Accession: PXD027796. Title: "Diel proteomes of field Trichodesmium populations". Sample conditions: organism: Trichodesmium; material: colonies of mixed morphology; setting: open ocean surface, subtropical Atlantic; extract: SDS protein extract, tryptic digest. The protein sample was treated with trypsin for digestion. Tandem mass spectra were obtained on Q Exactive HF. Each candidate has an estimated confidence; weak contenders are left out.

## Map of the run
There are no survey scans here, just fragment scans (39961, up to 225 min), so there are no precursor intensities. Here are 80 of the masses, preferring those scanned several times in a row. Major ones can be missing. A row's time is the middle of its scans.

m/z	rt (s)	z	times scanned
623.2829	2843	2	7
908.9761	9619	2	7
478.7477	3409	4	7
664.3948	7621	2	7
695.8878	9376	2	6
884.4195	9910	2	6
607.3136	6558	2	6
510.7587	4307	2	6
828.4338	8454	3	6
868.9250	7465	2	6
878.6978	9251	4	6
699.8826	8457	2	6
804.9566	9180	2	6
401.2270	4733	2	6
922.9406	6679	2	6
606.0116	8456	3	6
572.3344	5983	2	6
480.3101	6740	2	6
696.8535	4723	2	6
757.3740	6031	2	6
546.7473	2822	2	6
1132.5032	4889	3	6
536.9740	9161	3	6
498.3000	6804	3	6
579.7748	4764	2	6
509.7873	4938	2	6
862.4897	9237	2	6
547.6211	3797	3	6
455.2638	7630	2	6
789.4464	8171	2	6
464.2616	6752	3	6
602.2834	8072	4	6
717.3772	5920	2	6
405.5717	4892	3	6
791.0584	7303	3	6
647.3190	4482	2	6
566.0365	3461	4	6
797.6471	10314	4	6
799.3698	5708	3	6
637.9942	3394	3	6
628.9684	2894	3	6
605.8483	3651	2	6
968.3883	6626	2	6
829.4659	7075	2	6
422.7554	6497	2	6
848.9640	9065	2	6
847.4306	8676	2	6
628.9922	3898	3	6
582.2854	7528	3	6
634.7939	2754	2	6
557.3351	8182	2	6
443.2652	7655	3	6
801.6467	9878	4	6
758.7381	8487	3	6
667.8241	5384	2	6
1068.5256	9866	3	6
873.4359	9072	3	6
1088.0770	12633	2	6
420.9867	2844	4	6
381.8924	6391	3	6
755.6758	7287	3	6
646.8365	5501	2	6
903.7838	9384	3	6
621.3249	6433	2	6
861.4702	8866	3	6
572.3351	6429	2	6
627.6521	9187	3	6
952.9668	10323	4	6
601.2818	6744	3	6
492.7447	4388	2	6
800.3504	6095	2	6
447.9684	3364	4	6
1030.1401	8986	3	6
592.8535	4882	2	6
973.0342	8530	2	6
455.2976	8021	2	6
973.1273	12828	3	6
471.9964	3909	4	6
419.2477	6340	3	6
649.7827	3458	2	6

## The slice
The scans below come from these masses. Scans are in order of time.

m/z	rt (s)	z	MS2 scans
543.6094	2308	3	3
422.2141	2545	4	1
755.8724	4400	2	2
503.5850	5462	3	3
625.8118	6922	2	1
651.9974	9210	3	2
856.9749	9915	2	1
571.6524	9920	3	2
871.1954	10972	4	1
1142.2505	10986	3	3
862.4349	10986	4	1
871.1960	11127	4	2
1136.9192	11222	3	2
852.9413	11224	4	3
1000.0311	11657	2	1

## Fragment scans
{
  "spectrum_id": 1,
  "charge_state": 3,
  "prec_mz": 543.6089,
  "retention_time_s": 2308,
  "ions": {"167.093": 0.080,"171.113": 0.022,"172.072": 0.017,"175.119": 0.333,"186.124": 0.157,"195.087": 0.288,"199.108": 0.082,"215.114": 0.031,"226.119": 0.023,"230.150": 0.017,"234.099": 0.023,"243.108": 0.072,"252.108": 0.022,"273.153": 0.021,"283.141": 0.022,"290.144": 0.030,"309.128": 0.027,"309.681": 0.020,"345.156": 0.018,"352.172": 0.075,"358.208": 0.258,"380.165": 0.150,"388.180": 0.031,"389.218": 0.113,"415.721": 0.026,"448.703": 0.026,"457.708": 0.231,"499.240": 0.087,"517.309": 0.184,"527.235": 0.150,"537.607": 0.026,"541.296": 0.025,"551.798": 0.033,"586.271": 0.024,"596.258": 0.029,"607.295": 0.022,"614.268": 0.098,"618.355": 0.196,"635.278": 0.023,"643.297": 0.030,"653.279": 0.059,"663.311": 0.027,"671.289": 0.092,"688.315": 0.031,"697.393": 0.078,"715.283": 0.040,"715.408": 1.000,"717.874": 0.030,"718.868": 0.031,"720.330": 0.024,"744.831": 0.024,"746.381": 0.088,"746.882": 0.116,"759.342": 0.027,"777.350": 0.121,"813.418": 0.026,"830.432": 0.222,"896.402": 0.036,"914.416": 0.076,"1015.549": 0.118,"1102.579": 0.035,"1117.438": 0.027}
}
Call: HGGGAFSGKDPTKVDR 99%
Fragment assignments: 167.093: a2, 171.113: int. PT-CO, 172.072: int. GGG, 175.119: y1, 186.124: int. GK, 195.087: b2, 199.108: int. PT, 230.150: int. TK, 234.099: b3-H2O, 243.108: int. GGGA, 252.108: b3, 273.153: int. SGK, 290.144: y2, 309.128: b4, 309.681: y5^2, 352.172: a5, 358.208: y6^2, 380.165: b5, 388.180: int. SGKD, 389.218: y3, 415.721: y7^2, 448.703: b10-H2O^2, 457.708: b10^2, 499.240: a6, 517.309: y4, 527.235: b6, 537.607: prec-H2O^3, 541.296: int. PTKVD, 551.798: y10^2, 586.271: a7, 596.258: b7-H2O, 614.268: b7, 618.355: y5, 643.297: a8, 653.279: b8-H2O, 671.289: b8, 697.393: y6-H2O, 715.408: y6, 717.874: y14^2, 746.381: y15^2, 746.882: y15^2 13C, 813.418: y7-NH3, 830.432: y7, 896.402: b10-H2O, 914.416: b10, 1015.549: y9, 1102.579: y10

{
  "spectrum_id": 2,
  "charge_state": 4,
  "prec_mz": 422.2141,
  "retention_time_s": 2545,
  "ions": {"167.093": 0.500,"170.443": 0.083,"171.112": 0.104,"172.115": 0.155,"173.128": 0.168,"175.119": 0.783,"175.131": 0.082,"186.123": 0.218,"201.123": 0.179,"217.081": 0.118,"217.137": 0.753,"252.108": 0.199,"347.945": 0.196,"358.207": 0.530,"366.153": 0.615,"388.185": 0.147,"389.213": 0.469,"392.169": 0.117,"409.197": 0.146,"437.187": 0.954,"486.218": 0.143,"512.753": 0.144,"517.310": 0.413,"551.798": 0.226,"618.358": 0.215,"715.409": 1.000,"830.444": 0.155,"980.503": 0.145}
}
Call: [Carbamidomethyl]-HGGGAFSGKDPTKVDR 45% / H[Carbamidomethyl]GGGAFSGKDPTKVDR 25%
Localization is not certain.
Fragment assignments, assuming the first: 167.093: a1, 175.119: y1, 186.123: int. GK, 252.108: b2, 358.207: y6^2, 366.153: b4, 388.185: int. SGKD, 389.213: y3, 409.197: a5, 437.187: b5, 486.218: b10^2, 517.310: y4, 551.798: y10^2, 618.358: y5, 715.409: y6, 830.444: y7

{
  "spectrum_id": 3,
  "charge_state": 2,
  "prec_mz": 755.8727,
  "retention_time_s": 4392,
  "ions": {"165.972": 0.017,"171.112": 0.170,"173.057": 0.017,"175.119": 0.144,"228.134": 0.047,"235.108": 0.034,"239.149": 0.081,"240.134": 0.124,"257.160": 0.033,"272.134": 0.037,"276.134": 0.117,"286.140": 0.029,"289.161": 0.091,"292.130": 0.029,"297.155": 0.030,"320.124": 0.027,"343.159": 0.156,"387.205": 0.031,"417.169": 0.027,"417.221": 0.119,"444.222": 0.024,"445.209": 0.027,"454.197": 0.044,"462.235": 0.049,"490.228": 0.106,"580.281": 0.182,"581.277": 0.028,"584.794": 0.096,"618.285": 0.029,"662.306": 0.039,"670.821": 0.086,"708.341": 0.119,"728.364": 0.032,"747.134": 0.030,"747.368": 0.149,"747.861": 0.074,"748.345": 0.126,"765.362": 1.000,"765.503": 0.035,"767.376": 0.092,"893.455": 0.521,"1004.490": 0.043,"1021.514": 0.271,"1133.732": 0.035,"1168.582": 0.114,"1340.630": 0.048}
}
Call: GLGDFQKGQYQNR 99%
Fragment assignments: 171.112: b2, 173.057: int. GD, 175.119: y1, 228.134: b3, 257.160: int. QK, 272.134: y2-NH3, 276.134: int. FQ, 286.140: int. LGD, 289.161: y2, 292.130: int. QY, 320.124: int. GDF, 343.159: b4, 417.221: y3, 462.235: a5, 490.228: b5, 580.281: y4, 584.794: y9^2, 618.285: b6, 662.306: y11-NH3^2, 670.821: y11^2, 708.341: y5, 728.364: b7-H2O, 765.362: y6, 893.455: y7, 1004.490: y8-NH3, 1021.514: y8, 1168.582: y9, 1340.630: y11

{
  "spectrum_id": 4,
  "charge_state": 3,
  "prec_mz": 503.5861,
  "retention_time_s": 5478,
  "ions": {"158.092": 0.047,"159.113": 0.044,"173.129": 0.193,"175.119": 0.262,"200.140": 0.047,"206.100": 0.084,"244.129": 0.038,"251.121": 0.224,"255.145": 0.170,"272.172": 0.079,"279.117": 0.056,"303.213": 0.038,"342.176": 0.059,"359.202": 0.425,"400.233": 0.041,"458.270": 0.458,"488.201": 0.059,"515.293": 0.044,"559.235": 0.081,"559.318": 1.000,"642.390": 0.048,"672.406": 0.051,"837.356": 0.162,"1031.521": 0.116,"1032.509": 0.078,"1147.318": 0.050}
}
Call: MFAKDN[Deamidated]EITVSPR 90%
Fragment assignments: 158.092: y1-NH3, 175.119: y1, 200.140: int. AK, 244.129: int. KD, 251.121: a2, 255.145: y2-NH3, 272.172: y2, 279.117: b2, 342.176: y3-NH3, 359.202: y3, 458.270: y4, 488.201: int. KDN[Deamidated]E, 559.318: y5, 672.406: y6, 837.356: b7

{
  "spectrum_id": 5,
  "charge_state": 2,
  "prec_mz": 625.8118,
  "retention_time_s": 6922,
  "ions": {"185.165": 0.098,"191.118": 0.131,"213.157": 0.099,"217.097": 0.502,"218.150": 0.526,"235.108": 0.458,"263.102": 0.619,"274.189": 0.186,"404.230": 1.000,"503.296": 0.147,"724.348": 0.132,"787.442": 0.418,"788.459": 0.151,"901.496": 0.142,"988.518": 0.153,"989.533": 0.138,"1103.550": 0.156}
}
Call: FDSNGNLVWAK 99%
Fragment assignments: 185.165: int. LV-CO, 213.157: int. LV, 218.150: y2, 235.108: a2, 263.102: b2, 404.230: y3, 503.296: y4, 787.442: y7, 901.496: y8, 988.518: y9, 1103.550: y10

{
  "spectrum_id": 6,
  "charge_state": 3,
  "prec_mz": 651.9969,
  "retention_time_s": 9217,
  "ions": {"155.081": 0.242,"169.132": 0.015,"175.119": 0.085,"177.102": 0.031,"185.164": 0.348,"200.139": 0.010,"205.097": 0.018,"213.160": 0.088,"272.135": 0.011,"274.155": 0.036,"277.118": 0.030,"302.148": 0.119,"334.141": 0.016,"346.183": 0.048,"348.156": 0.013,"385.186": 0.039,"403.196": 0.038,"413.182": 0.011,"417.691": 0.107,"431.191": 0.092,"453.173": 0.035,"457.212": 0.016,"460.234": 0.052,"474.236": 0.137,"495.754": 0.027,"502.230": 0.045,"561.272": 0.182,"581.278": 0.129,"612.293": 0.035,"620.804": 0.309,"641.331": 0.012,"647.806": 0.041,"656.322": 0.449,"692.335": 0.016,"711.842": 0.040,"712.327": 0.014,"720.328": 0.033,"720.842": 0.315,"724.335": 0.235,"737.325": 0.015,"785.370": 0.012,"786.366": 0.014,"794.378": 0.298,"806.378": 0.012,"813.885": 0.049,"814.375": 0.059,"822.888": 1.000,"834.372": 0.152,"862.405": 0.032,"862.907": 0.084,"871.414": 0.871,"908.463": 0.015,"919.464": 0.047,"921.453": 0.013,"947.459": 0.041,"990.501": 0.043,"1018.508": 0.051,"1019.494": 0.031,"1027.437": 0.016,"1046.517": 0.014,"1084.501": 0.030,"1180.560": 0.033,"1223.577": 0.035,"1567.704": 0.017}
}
Call: no confident match

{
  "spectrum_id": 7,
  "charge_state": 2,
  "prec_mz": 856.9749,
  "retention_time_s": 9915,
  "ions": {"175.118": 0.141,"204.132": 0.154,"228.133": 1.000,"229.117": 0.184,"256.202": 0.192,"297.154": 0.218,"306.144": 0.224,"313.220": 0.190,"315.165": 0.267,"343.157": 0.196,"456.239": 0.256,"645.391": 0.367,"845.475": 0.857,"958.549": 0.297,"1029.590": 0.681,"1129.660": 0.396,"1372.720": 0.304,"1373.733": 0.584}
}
Call: GGIIDEVALAEALKEGK 99%
Fragment assignments: 204.132: y2, 228.133: b3, 229.117: int. ID, 313.220: int. ALK, 315.165: y3-H2O, 456.239: b5, 645.391: y6, 845.475: y8, 958.549: y9, 1029.590: y10, 1372.720: y13

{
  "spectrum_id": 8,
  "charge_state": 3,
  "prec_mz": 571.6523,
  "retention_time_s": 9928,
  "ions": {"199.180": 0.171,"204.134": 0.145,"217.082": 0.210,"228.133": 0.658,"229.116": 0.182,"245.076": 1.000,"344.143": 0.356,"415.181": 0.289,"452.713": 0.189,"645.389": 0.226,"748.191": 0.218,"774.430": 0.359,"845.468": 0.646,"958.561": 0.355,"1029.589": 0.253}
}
The same neutral mass as scan 7, in a different charge state and at about the same time. Recurring here: that scan's b3, y2, y6, y8, y9 and y10.
Call: GGIIDEVALAEALKEGK 90%
Fragment assignments: 204.134: y2, 217.082: int. DE-CO, 228.133: b3, 229.116: int. ID, 245.076: int. DE, 344.143: int. DEV, 415.181: int. DEVA, 645.389: y6, 774.430: y7, 845.468: y8, 958.561: y9, 1029.589: y10

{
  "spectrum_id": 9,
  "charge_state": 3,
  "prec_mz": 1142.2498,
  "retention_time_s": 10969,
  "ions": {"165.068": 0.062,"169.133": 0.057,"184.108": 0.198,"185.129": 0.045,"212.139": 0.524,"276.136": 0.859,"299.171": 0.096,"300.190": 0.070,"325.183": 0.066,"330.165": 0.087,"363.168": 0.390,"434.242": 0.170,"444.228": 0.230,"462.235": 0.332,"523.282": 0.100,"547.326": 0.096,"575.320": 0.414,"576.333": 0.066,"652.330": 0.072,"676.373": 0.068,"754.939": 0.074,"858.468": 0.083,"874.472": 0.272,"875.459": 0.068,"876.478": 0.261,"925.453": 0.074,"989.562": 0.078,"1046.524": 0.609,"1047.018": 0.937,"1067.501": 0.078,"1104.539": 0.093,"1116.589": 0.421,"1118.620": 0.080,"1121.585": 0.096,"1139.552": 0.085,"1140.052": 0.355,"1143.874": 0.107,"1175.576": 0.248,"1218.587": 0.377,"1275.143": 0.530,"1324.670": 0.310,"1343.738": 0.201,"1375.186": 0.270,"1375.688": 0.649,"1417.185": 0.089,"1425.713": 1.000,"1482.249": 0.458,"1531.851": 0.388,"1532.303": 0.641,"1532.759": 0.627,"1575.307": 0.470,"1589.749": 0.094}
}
Call: M[Oxidation]KSVITTVVTAADAAGRFPSSSDLESVQGSIQR 90%
Fragment assignments: 212.139: b2-CH4SO, 276.136: b2, 299.171: b3-CH4SO, 300.190: int. SVI, 330.165: int. LES, 363.168: b3, 434.242: a4, 444.228: b4-H2O, 462.235: b4, 547.326: a5, 575.320: b5, 676.373: b6, 858.468: b8-H2O, 874.472: y8, 876.478: b8, 1046.524: y20^2, 1047.018: y20^2 13C, 1116.589: y10, 1139.552: y22^2, 1275.143: y25^2, 1324.670: y26^2, 1375.186: y27^2, 1375.688: y27^2 13C, 1417.185: y28-NH3^2, 1425.713: y28^2, 1482.249: y29^2, 1575.307: y31^2, 1589.749: y15

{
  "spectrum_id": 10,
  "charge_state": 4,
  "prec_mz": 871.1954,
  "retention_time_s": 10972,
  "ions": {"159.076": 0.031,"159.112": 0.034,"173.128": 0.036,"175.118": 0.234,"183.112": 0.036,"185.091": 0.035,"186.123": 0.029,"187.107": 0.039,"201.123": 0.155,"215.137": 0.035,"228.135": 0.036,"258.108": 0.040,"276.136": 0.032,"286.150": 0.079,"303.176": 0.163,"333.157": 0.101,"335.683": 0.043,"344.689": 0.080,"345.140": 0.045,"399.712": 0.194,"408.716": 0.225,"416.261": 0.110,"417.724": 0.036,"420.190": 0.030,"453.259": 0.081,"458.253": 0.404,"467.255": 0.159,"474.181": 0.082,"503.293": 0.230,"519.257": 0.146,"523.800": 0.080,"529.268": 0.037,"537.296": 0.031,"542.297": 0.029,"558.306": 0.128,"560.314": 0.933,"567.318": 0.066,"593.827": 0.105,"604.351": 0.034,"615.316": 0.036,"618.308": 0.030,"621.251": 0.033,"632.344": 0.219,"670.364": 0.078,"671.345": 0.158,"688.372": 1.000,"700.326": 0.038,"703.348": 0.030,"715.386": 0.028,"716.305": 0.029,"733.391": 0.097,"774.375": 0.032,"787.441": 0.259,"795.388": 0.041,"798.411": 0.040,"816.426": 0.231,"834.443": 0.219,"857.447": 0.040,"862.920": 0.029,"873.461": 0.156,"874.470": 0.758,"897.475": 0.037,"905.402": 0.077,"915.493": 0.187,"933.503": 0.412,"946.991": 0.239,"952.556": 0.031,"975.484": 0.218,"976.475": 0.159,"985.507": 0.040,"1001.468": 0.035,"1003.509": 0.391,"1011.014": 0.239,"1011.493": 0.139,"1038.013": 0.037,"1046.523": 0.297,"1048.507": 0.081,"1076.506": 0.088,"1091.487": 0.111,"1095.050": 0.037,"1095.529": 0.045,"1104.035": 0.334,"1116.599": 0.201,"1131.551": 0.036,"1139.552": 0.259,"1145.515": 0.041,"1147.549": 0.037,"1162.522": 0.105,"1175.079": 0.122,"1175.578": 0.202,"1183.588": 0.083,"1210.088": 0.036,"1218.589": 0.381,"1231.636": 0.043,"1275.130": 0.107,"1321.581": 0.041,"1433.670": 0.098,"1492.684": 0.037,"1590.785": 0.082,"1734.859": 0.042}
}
Against scan 9, this peptide measures about 57.02 Da heavier. The peaks in common include that scan's y8, y10, y20^2, y22^2 and y25^2. Moved by the same mass: scan 9's b2 to 333.157, b3 to 420.190, b4 to 519.257, b5 to 632.344, b6 to 733.391.
Call: [Carbamidomethyl]-M[Oxidation]KSVITTVVTAADAAGRFPSSSDLESVQGSIQR 55% / M[Oxidation]K[Carbamidomethyl]SVITTVVTAADAAGRFPSSSDLESVQGSIQR 20%
Localization is not certain.
Fragment assignments, assuming the first: 159.112: int. SV-CO, 173.128: int. TV-CO, 175.118: y1, 183.112: int. TV-H2O, 185.091: int. PS, 187.107: int. SV, 201.123: int. TV, 215.137: int. IT, 228.135: int. VQ, 258.108: int. AAD, 286.150: y2-NH3, 303.176: y2, 333.157: b2, 335.683: y6-H2O^2, 344.689: y6^2, 408.716: b7-H2O^2, 416.261: y3, 417.724: b7^2, 420.190: b3, 458.253: b8-H2O^2, 467.255: b8^2, 474.181: int. PSSSD, 503.293: y4, 519.257: b4, 542.297: y5-H2O, 558.306: b10-H2O^2, 560.314: y5, 567.318: b10^2, 593.827: b11-H2O^2, 604.351: a5, 615.316: b5-NH3, 632.344: b5, 670.364: y6-H2O, 671.345: y6-NH3, 688.372: y6, 703.348: y13^2, 715.386: b6-H2O, 733.391: b6, 787.441: y7, 795.388: y15^2, 816.426: b7-H2O, 834.443: b7, 857.447: y8-NH3, 873.461: b17^2, 874.470: y8, 915.493: b8-H2O, 933.503: b8, 946.991: b18^2, 975.484: y18^2, 985.507: y9-H2O, 1003.509: y9, 1011.014: y19^2, 1038.013: y20-NH3^2, 1046.523: y20^2, 1095.529: y21-NH3^2, 1104.035: y21^2, 1116.599: y10, 1139.552: y22^2, 1175.079: y23^2, 1175.578: y23^2 13C, 1183.588: b23^2, 1231.636: y11, 1275.130: y25^2

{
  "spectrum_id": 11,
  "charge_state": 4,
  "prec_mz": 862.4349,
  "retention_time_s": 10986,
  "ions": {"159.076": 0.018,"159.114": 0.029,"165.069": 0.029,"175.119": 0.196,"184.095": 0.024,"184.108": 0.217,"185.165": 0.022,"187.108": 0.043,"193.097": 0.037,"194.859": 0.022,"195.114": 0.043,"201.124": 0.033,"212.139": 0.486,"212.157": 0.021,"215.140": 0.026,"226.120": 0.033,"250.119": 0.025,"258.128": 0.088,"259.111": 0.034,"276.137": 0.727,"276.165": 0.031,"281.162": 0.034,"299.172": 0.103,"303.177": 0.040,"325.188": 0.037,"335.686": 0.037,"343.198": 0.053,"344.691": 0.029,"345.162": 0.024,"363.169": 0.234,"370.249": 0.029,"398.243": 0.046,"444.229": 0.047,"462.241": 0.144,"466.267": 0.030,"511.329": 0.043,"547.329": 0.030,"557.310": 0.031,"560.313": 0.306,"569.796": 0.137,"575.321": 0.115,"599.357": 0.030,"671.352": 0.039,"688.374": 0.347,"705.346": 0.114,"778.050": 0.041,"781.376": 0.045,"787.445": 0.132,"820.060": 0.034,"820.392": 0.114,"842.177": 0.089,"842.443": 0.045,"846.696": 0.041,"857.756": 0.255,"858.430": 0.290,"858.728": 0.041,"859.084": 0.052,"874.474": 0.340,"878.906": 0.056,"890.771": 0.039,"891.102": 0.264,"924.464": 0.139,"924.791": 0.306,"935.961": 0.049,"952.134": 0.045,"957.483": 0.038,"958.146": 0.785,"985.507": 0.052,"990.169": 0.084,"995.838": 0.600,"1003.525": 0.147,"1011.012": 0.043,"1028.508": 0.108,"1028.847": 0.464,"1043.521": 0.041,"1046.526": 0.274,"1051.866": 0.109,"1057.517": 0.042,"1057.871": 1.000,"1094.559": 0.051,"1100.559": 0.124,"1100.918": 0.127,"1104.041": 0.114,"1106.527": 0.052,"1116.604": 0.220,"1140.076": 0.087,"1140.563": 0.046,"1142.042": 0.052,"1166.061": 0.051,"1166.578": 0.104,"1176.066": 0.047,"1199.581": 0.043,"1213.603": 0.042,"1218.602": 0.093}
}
Relative to scan 9, this peptide measures about 21.98 Da heavier. Shared peaks include scan 9's b2, b3, b4, b5, y8, y10 and y20^2.
Call: M[Oxidation]KSVITTVVTAADAAGRFPSSSDLESVQGSIQR, carrying a sodium ion in place of a proton (+21.982 Da) at an undetermined site 90%
Fragment assignments: 159.114: int. SV-CO, 175.119: y1, 187.108: int. SV, 201.124: int. TV, 212.139: b2-CH4SO, 215.140: int. IT, 258.128: b2-H2O, 259.111: b2-NH3, 276.137: b2, 299.172: b3-CH4SO, 303.177: y2, 335.686: y6-H2O^2, 343.198: int. VTAA, 344.691: y6^2, 345.162: b3-H2O, 363.169: b3, 398.243: b4-CH4SO, 444.229: b4-H2O, 462.241: b4, 547.329: a5, 557.310: b5-H2O, 560.313: y5, 575.321: b5, 671.352: y6-NH3, 688.374: y6, 705.346: b14-NH3^2, 787.445: y7, 857.756: y25^3, 858.430: b25^3, 874.474: y8, 890.771: y26^3, 924.464: y27^3, 924.791: y27^3 13C, 958.146: y28^3, 985.507: y9-H2O, 995.838: y29^3, 1003.525: y9, 1011.012: y19^2, 1028.847: y30^3, 1046.526: y20^2, 1057.871: y31^3, 1100.559: y32^3, 1106.527: y21-NH3^2, 1116.604: y10, 1142.042: y22-NH3^2, 1166.061: b23^2, 1213.603: y11-H2O

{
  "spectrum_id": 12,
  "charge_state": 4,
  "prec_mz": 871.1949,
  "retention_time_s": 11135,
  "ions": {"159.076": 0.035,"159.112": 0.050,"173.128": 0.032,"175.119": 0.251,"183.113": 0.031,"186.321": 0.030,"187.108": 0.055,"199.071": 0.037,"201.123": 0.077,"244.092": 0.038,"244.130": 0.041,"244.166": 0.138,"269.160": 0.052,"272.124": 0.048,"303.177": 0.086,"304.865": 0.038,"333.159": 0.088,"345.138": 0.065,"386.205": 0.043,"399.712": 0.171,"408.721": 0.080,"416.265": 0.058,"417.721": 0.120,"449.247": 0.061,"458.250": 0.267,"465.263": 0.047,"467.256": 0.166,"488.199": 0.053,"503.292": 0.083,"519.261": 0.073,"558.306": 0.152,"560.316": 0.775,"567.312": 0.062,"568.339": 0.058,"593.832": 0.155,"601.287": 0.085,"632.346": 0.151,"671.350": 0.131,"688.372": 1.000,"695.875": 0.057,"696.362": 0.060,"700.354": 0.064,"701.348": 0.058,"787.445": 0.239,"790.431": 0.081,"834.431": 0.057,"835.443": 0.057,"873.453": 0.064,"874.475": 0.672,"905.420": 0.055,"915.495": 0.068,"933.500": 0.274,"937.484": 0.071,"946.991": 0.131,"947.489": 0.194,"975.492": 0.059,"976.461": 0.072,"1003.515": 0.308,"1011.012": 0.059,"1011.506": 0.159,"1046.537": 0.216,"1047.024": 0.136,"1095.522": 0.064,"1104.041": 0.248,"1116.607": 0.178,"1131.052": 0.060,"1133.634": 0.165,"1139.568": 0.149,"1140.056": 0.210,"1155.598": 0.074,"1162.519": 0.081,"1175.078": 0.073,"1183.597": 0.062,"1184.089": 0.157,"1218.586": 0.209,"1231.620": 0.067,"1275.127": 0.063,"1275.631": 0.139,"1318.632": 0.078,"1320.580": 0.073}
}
Call: M[Oxidation]K[Carbamidomethyl]SVITTVVTAADAAGRFPSSSDLESVQGSIQR 45% / [Carbamidomethyl]-M[Oxidation]KSVITTVVTAADAAGRFPSSSDLESVQGSIQR 30%
Localization is not certain.
Fragment assignments, assuming the first: 159.112: int. SV-CO, 173.128: int. TV-CO, 175.119: y1, 183.113: int. TV-H2O, 187.108: int. SV, 201.123: int. TV, 244.130: int. TAA, 269.160: b2-CH4SO, 272.124: int. PSS, 303.177: y2, 333.159: b2, 386.205: int. QGSI, 408.721: b7-H2O^2, 416.265: y3, 417.721: b7^2, 458.250: b8-H2O^2, 467.256: b8^2, 503.292: y4, 519.261: b4, 558.306: b10-H2O^2, 560.316: y5, 567.312: b10^2, 593.832: b11-H2O^2, 632.346: b5, 671.350: y6-NH3, 688.372: y6, 695.875: b13^2, 787.445: y7, 834.431: b7, 873.453: b17^2, 874.475: y8, 915.495: b8-H2O, 933.500: b8, 946.991: b18^2, 947.489: b18^2 13C, 975.492: y18^2, 1003.515: y9, 1011.012: y19^2, 1046.537: y20^2, 1095.522: y21-NH3^2, 1104.041: y21^2, 1116.607: y10, 1131.052: y22-NH3^2, 1133.634: b10, 1139.568: y22^2, 1175.078: y23^2, 1183.597: b23^2, 1184.089: b23^2 13C, 1231.620: y11, 1275.127: y25^2, 1275.631: y25^2 13C

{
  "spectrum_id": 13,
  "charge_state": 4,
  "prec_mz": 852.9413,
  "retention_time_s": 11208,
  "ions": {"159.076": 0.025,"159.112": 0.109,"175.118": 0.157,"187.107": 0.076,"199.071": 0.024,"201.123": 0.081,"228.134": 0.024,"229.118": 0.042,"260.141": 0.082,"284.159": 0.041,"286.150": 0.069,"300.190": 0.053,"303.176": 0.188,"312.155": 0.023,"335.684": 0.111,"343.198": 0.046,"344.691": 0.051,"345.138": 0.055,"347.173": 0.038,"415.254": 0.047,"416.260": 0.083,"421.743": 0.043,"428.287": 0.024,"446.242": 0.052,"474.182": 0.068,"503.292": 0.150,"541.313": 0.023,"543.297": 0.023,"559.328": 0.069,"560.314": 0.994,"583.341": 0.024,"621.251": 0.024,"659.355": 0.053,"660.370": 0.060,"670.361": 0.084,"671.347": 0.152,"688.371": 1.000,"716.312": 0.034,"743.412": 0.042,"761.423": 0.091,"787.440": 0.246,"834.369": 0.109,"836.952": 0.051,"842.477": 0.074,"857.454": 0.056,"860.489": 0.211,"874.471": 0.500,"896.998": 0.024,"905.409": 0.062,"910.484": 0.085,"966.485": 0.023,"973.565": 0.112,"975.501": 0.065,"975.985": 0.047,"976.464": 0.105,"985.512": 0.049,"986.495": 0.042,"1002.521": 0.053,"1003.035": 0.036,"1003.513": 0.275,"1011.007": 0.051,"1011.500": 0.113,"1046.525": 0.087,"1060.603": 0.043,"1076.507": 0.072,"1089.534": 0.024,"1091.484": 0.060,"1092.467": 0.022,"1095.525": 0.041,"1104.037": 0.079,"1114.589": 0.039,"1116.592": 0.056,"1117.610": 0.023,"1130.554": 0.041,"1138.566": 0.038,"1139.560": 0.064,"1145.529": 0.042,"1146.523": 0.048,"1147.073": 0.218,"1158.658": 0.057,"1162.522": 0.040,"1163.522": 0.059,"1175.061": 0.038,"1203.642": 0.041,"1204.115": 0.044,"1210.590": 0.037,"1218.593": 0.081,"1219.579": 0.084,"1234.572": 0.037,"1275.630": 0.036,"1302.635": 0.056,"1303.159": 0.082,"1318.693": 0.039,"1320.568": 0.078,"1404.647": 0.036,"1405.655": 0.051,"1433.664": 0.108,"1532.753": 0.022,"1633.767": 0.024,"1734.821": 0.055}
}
Compared with scan 9, this peptide measures about 15.99 Da lighter. Shared peaks include scan 9's y8, y10, y20^2 and y22^2. Shifted by that mass: that scan's b2 to 260.141, b3 to 347.173, b4 to 446.242, b5 to 559.328, b6 to 660.370.
Call: MKSVITTVVTAADAAGRFPSSSDLESVQGSIQR 99%
Fragment assignments: 159.112: int. SV-CO, 175.118: y1, 187.107: int. SV, 201.123: int. TV, 228.134: int. VQ, 229.118: int. DL, 260.141: b2, 286.150: y2-NH3, 300.190: int. SVI, 303.176: y2, 335.684: y6-H2O^2, 343.198: int. VTAA, 344.691: y6^2, 347.173: b3, 415.254: int. VITT, 416.260: y3, 421.743: b8-H2O^2, 428.287: int. KSVI, 446.242: b4, 474.182: int. PSSSD, 503.292: y4, 541.313: b5-H2O, 559.328: b5, 560.314: y5, 659.355: b13^2, 660.370: b6, 670.361: y6-H2O, 671.347: y6-NH3, 688.371: y6, 743.412: b7-H2O, 761.423: b7, 787.440: y7, 836.952: b17^2, 842.477: b8-H2O, 857.454: y8-NH3, 860.489: b8, 874.471: y8, 910.484: b18^2, 966.485: y18-H2O^2, 985.512: y9-H2O, 986.495: y9-NH3, 1002.521: b20^2, 1003.513: y9, 1011.007: y19^2, 1011.500: y19^2 13C, 1046.525: y20^2, 1060.603: b10, 1095.525: y21-NH3^2, 1104.037: y21^2, 1116.592: y10, 1130.554: y22-H2O^2, 1138.566: b23-NH3^2, 1139.560: y22^2, 1147.073: b23^2, 1175.061: y23^2, 1302.635: b26-H2O^2

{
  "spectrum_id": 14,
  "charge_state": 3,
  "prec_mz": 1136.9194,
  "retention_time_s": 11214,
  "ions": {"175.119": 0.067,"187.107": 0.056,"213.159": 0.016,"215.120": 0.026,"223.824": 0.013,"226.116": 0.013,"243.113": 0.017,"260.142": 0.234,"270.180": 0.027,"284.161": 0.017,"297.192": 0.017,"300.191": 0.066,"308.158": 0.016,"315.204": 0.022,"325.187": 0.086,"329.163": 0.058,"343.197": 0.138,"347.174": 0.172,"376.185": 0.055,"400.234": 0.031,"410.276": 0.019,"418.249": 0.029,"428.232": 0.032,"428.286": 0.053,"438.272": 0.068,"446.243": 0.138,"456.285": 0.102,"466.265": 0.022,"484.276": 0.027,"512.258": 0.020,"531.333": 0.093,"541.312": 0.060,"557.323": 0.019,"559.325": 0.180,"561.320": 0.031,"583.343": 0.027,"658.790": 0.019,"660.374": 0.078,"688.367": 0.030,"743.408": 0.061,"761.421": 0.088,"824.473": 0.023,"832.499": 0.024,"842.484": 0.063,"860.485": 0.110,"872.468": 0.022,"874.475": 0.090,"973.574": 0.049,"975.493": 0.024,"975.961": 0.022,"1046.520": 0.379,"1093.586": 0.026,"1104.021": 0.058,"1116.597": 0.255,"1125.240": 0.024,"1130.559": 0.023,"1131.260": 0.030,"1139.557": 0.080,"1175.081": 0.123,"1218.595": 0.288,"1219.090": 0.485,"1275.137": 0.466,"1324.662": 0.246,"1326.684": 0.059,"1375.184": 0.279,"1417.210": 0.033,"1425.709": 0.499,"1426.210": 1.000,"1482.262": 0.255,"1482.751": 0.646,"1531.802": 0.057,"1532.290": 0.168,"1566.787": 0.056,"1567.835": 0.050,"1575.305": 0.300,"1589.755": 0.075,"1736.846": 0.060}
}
The same neutral mass as scan 13, at another charge and at about the same time. Shared peaks include scan 13's y1, y6, y8, y10, y20^2, y21^2, y22^2 and y23^2.
Call: MKSVITTVVTAADAAGRFPSSSDLESVQGSIQR 99%
Fragment assignments: 175.119: y1, 187.107: int. SV, 213.159: int. VI, 243.113: b2-NH3, 260.142: b2, 297.192: int. KSV-H2O, 300.191: int. SVI, 315.204: int. KSV, 329.163: b3-H2O, 343.197: int. VTAA, 347.174: b3, 418.249: a4, 428.232: b4-H2O, 428.286: int. KSVI, 446.243: b4, 531.333: a5, 541.312: b5-H2O, 557.323: b11-H2O^2, 559.325: b5, 660.374: b6, 688.367: y6, 743.408: b7-H2O, 761.421: b7, 832.499: a8, 842.484: b8-H2O, 860.485: b8, 874.475: y8, 975.493: y18^2, 1046.520: y20^2, 1104.021: y21^2, 1116.597: y10, 1130.559: y22-H2O^2, 1131.260: prec-NH3^3, 1139.557: y22^2, 1175.081: y23^2, 1275.137: y25^2, 1324.662: y26^2, 1375.184: y27^2, 1417.210: y28-NH3^2, 1425.709: y28^2, 1426.210: y28^2 13C, 1482.262: y29^2, 1482.751: y29^2 13C, 1531.802: y30^2, 1566.787: y31-NH3^2, 1575.305: y31^2, 1589.755: y15, 1736.846: y16

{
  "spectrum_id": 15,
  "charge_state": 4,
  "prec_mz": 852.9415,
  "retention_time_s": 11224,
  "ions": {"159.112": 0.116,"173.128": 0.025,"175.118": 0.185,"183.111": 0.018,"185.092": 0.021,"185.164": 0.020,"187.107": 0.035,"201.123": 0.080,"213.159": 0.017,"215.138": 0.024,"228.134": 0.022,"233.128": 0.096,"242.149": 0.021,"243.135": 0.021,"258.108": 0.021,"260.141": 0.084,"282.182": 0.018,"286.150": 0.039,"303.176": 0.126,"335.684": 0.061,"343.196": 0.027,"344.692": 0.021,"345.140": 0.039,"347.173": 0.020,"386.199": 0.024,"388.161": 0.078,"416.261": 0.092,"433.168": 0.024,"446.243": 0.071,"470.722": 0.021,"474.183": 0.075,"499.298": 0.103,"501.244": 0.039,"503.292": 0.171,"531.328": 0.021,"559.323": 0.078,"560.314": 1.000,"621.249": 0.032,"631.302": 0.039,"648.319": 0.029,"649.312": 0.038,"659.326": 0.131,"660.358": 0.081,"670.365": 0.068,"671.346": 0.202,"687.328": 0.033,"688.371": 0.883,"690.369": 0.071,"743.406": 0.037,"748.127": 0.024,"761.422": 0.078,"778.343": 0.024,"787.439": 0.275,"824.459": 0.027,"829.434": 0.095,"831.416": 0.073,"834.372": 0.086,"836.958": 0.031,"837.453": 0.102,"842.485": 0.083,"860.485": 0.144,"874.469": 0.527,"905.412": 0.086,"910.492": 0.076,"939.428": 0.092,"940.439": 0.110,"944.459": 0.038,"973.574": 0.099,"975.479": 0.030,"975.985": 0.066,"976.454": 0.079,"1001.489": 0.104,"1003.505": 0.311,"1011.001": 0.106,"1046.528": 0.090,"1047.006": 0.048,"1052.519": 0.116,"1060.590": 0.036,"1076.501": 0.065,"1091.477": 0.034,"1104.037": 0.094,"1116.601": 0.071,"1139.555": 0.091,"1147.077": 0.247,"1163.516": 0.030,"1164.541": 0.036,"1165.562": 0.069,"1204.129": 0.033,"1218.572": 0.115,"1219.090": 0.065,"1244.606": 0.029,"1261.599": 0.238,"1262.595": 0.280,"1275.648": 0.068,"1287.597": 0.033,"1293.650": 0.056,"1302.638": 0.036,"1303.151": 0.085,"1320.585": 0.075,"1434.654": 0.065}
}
Same neutral mass as scan 14, at another charge and at about the same time. The peaks in common include that scan's y1, y6, y8, y10, y18^2, y20^2, y21^2 and y22^2.
Call: MKSVITTVVTAADAAGRFPSSSDLESVQGSIQR 99%
Fragment assignments: 159.112: int. SV-CO, 173.128: int. TV-CO, 175.118: y1, 183.111: int. TV-H2O, 185.092: int. PS, 185.164: int. VI-CO, 187.107: int. SV, 201.123: int. TV, 213.159: int. VI, 215.138: int. IT, 228.134: int. VQ, 242.149: int. IQ, 243.135: int. LE, 258.108: int. AAD, 260.141: b2, 286.150: y2-NH3, 303.176: y2, 335.684: y6-H2O^2, 343.196: int. VTAA, 344.692: y6^2, 347.173: b3, 416.261: y3, 446.243: b4, 474.183: int. PSSSD, 503.292: y4, 531.328: a5, 559.323: b5, 560.314: y5, 670.365: y6-H2O, 671.346: y6-NH3, 688.371: y6, 743.406: b7-H2O, 761.422: b7, 787.439: y7, 836.958: b17^2, 842.485: b8-H2O, 860.485: b8, 874.469: y8, 910.492: b18^2, 975.479: y18^2, 975.985: y18^2 13C, 1003.505: y9, 1011.001: y19^2, 1046.528: y20^2, 1060.590: b10, 1104.037: y21^2, 1116.601: y10, 1139.555: y22^2, 1147.077: b23^2, 1302.638: b26-H2O^2, 1303.151: b26-NH3^2

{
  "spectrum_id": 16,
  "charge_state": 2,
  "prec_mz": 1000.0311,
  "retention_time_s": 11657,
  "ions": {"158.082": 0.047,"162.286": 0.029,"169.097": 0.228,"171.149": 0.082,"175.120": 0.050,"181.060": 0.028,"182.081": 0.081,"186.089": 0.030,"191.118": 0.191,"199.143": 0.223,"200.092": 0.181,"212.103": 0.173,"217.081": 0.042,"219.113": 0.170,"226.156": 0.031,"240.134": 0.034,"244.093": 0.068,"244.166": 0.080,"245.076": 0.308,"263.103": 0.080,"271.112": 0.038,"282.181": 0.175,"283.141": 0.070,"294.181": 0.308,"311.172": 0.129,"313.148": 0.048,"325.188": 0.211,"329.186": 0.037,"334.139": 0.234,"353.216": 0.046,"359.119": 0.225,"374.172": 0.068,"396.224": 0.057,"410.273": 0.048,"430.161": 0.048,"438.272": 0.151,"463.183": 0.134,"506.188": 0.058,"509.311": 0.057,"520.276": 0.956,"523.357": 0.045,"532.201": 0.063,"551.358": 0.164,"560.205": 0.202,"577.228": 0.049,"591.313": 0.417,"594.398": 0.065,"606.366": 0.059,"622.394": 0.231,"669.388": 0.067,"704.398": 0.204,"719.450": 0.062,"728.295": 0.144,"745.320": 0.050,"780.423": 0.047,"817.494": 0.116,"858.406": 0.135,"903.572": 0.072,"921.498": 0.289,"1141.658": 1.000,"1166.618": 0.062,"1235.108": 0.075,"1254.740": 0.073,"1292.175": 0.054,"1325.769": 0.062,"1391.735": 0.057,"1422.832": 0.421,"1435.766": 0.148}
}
Call: AFDENPALPNLLLAPEFK 99%
Fragment assignments: 169.097: int. PA, 191.118: a2, 212.103: int. NP, 217.081: int. DE-CO, 219.113: b2, 244.093: int. EN, 245.076: int. DE, 263.103: int. FD, 282.181: int. PAL, 283.141: int. NPA, 294.181: y2, 325.188: int. LPN, 334.139: b3, 359.119: int. DEN, 374.172: int. PEF, 396.224: int. NPAL, 438.272: int. LPNL, 463.183: b4, 506.188: int. FDEN, 520.276: y4, 551.358: int. PNLLL, 560.205: b5-NH3, 577.228: b5, 591.313: y5, 622.394: int. PNLLLA, 704.398: y6, 728.295: b7-NH3, 745.320: b7, 817.494: y7, 858.406: b8, 1141.658: y10, 1254.740: y11, 1325.769: y12, 1391.735: b13-NH3, 1422.832: y13

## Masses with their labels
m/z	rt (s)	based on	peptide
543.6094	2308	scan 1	HGGGAFSGKDPTKVDR
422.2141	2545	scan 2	[Carbamidomethyl]-HGGGAFSGKDPTKVDR (only a guess)
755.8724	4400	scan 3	GLGDFQKGQYQNR
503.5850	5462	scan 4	MFAKDN[Deamidated]EITVSPR
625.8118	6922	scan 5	FDSNGNLVWAK
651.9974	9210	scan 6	unlabelled
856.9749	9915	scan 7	GGIIDEVALAEALKEGK
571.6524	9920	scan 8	GGIIDEVALAEALKEGK
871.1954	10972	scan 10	[Carbamidomethyl]-M[Oxidation]KSVITTVVTAADAAGRFPSSSDLESVQGSIQR (uncertain)
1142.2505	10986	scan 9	M[Oxidation]KSVITTVVTAADAAGRFPSSSDLESVQGSIQR
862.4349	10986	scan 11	M[Oxidation]KSVITTVVTAADAAGRFPSSSDLESVQGSIQR with a sodium ion in place of a proton (+21.982 Da); the site is not settled
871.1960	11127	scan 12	M[Oxidation]K[Carbamidomethyl]SVITTVVTAADAAGRFPSSSDLESVQGSIQR (only a guess)
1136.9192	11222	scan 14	MKSVITTVVTAADAAGRFPSSSDLESVQGSIQR
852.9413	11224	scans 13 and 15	MKSVITTVVTAADAAGRFPSSSDLESVQGSIQR
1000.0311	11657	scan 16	AFDENPALPNLLLAPEFK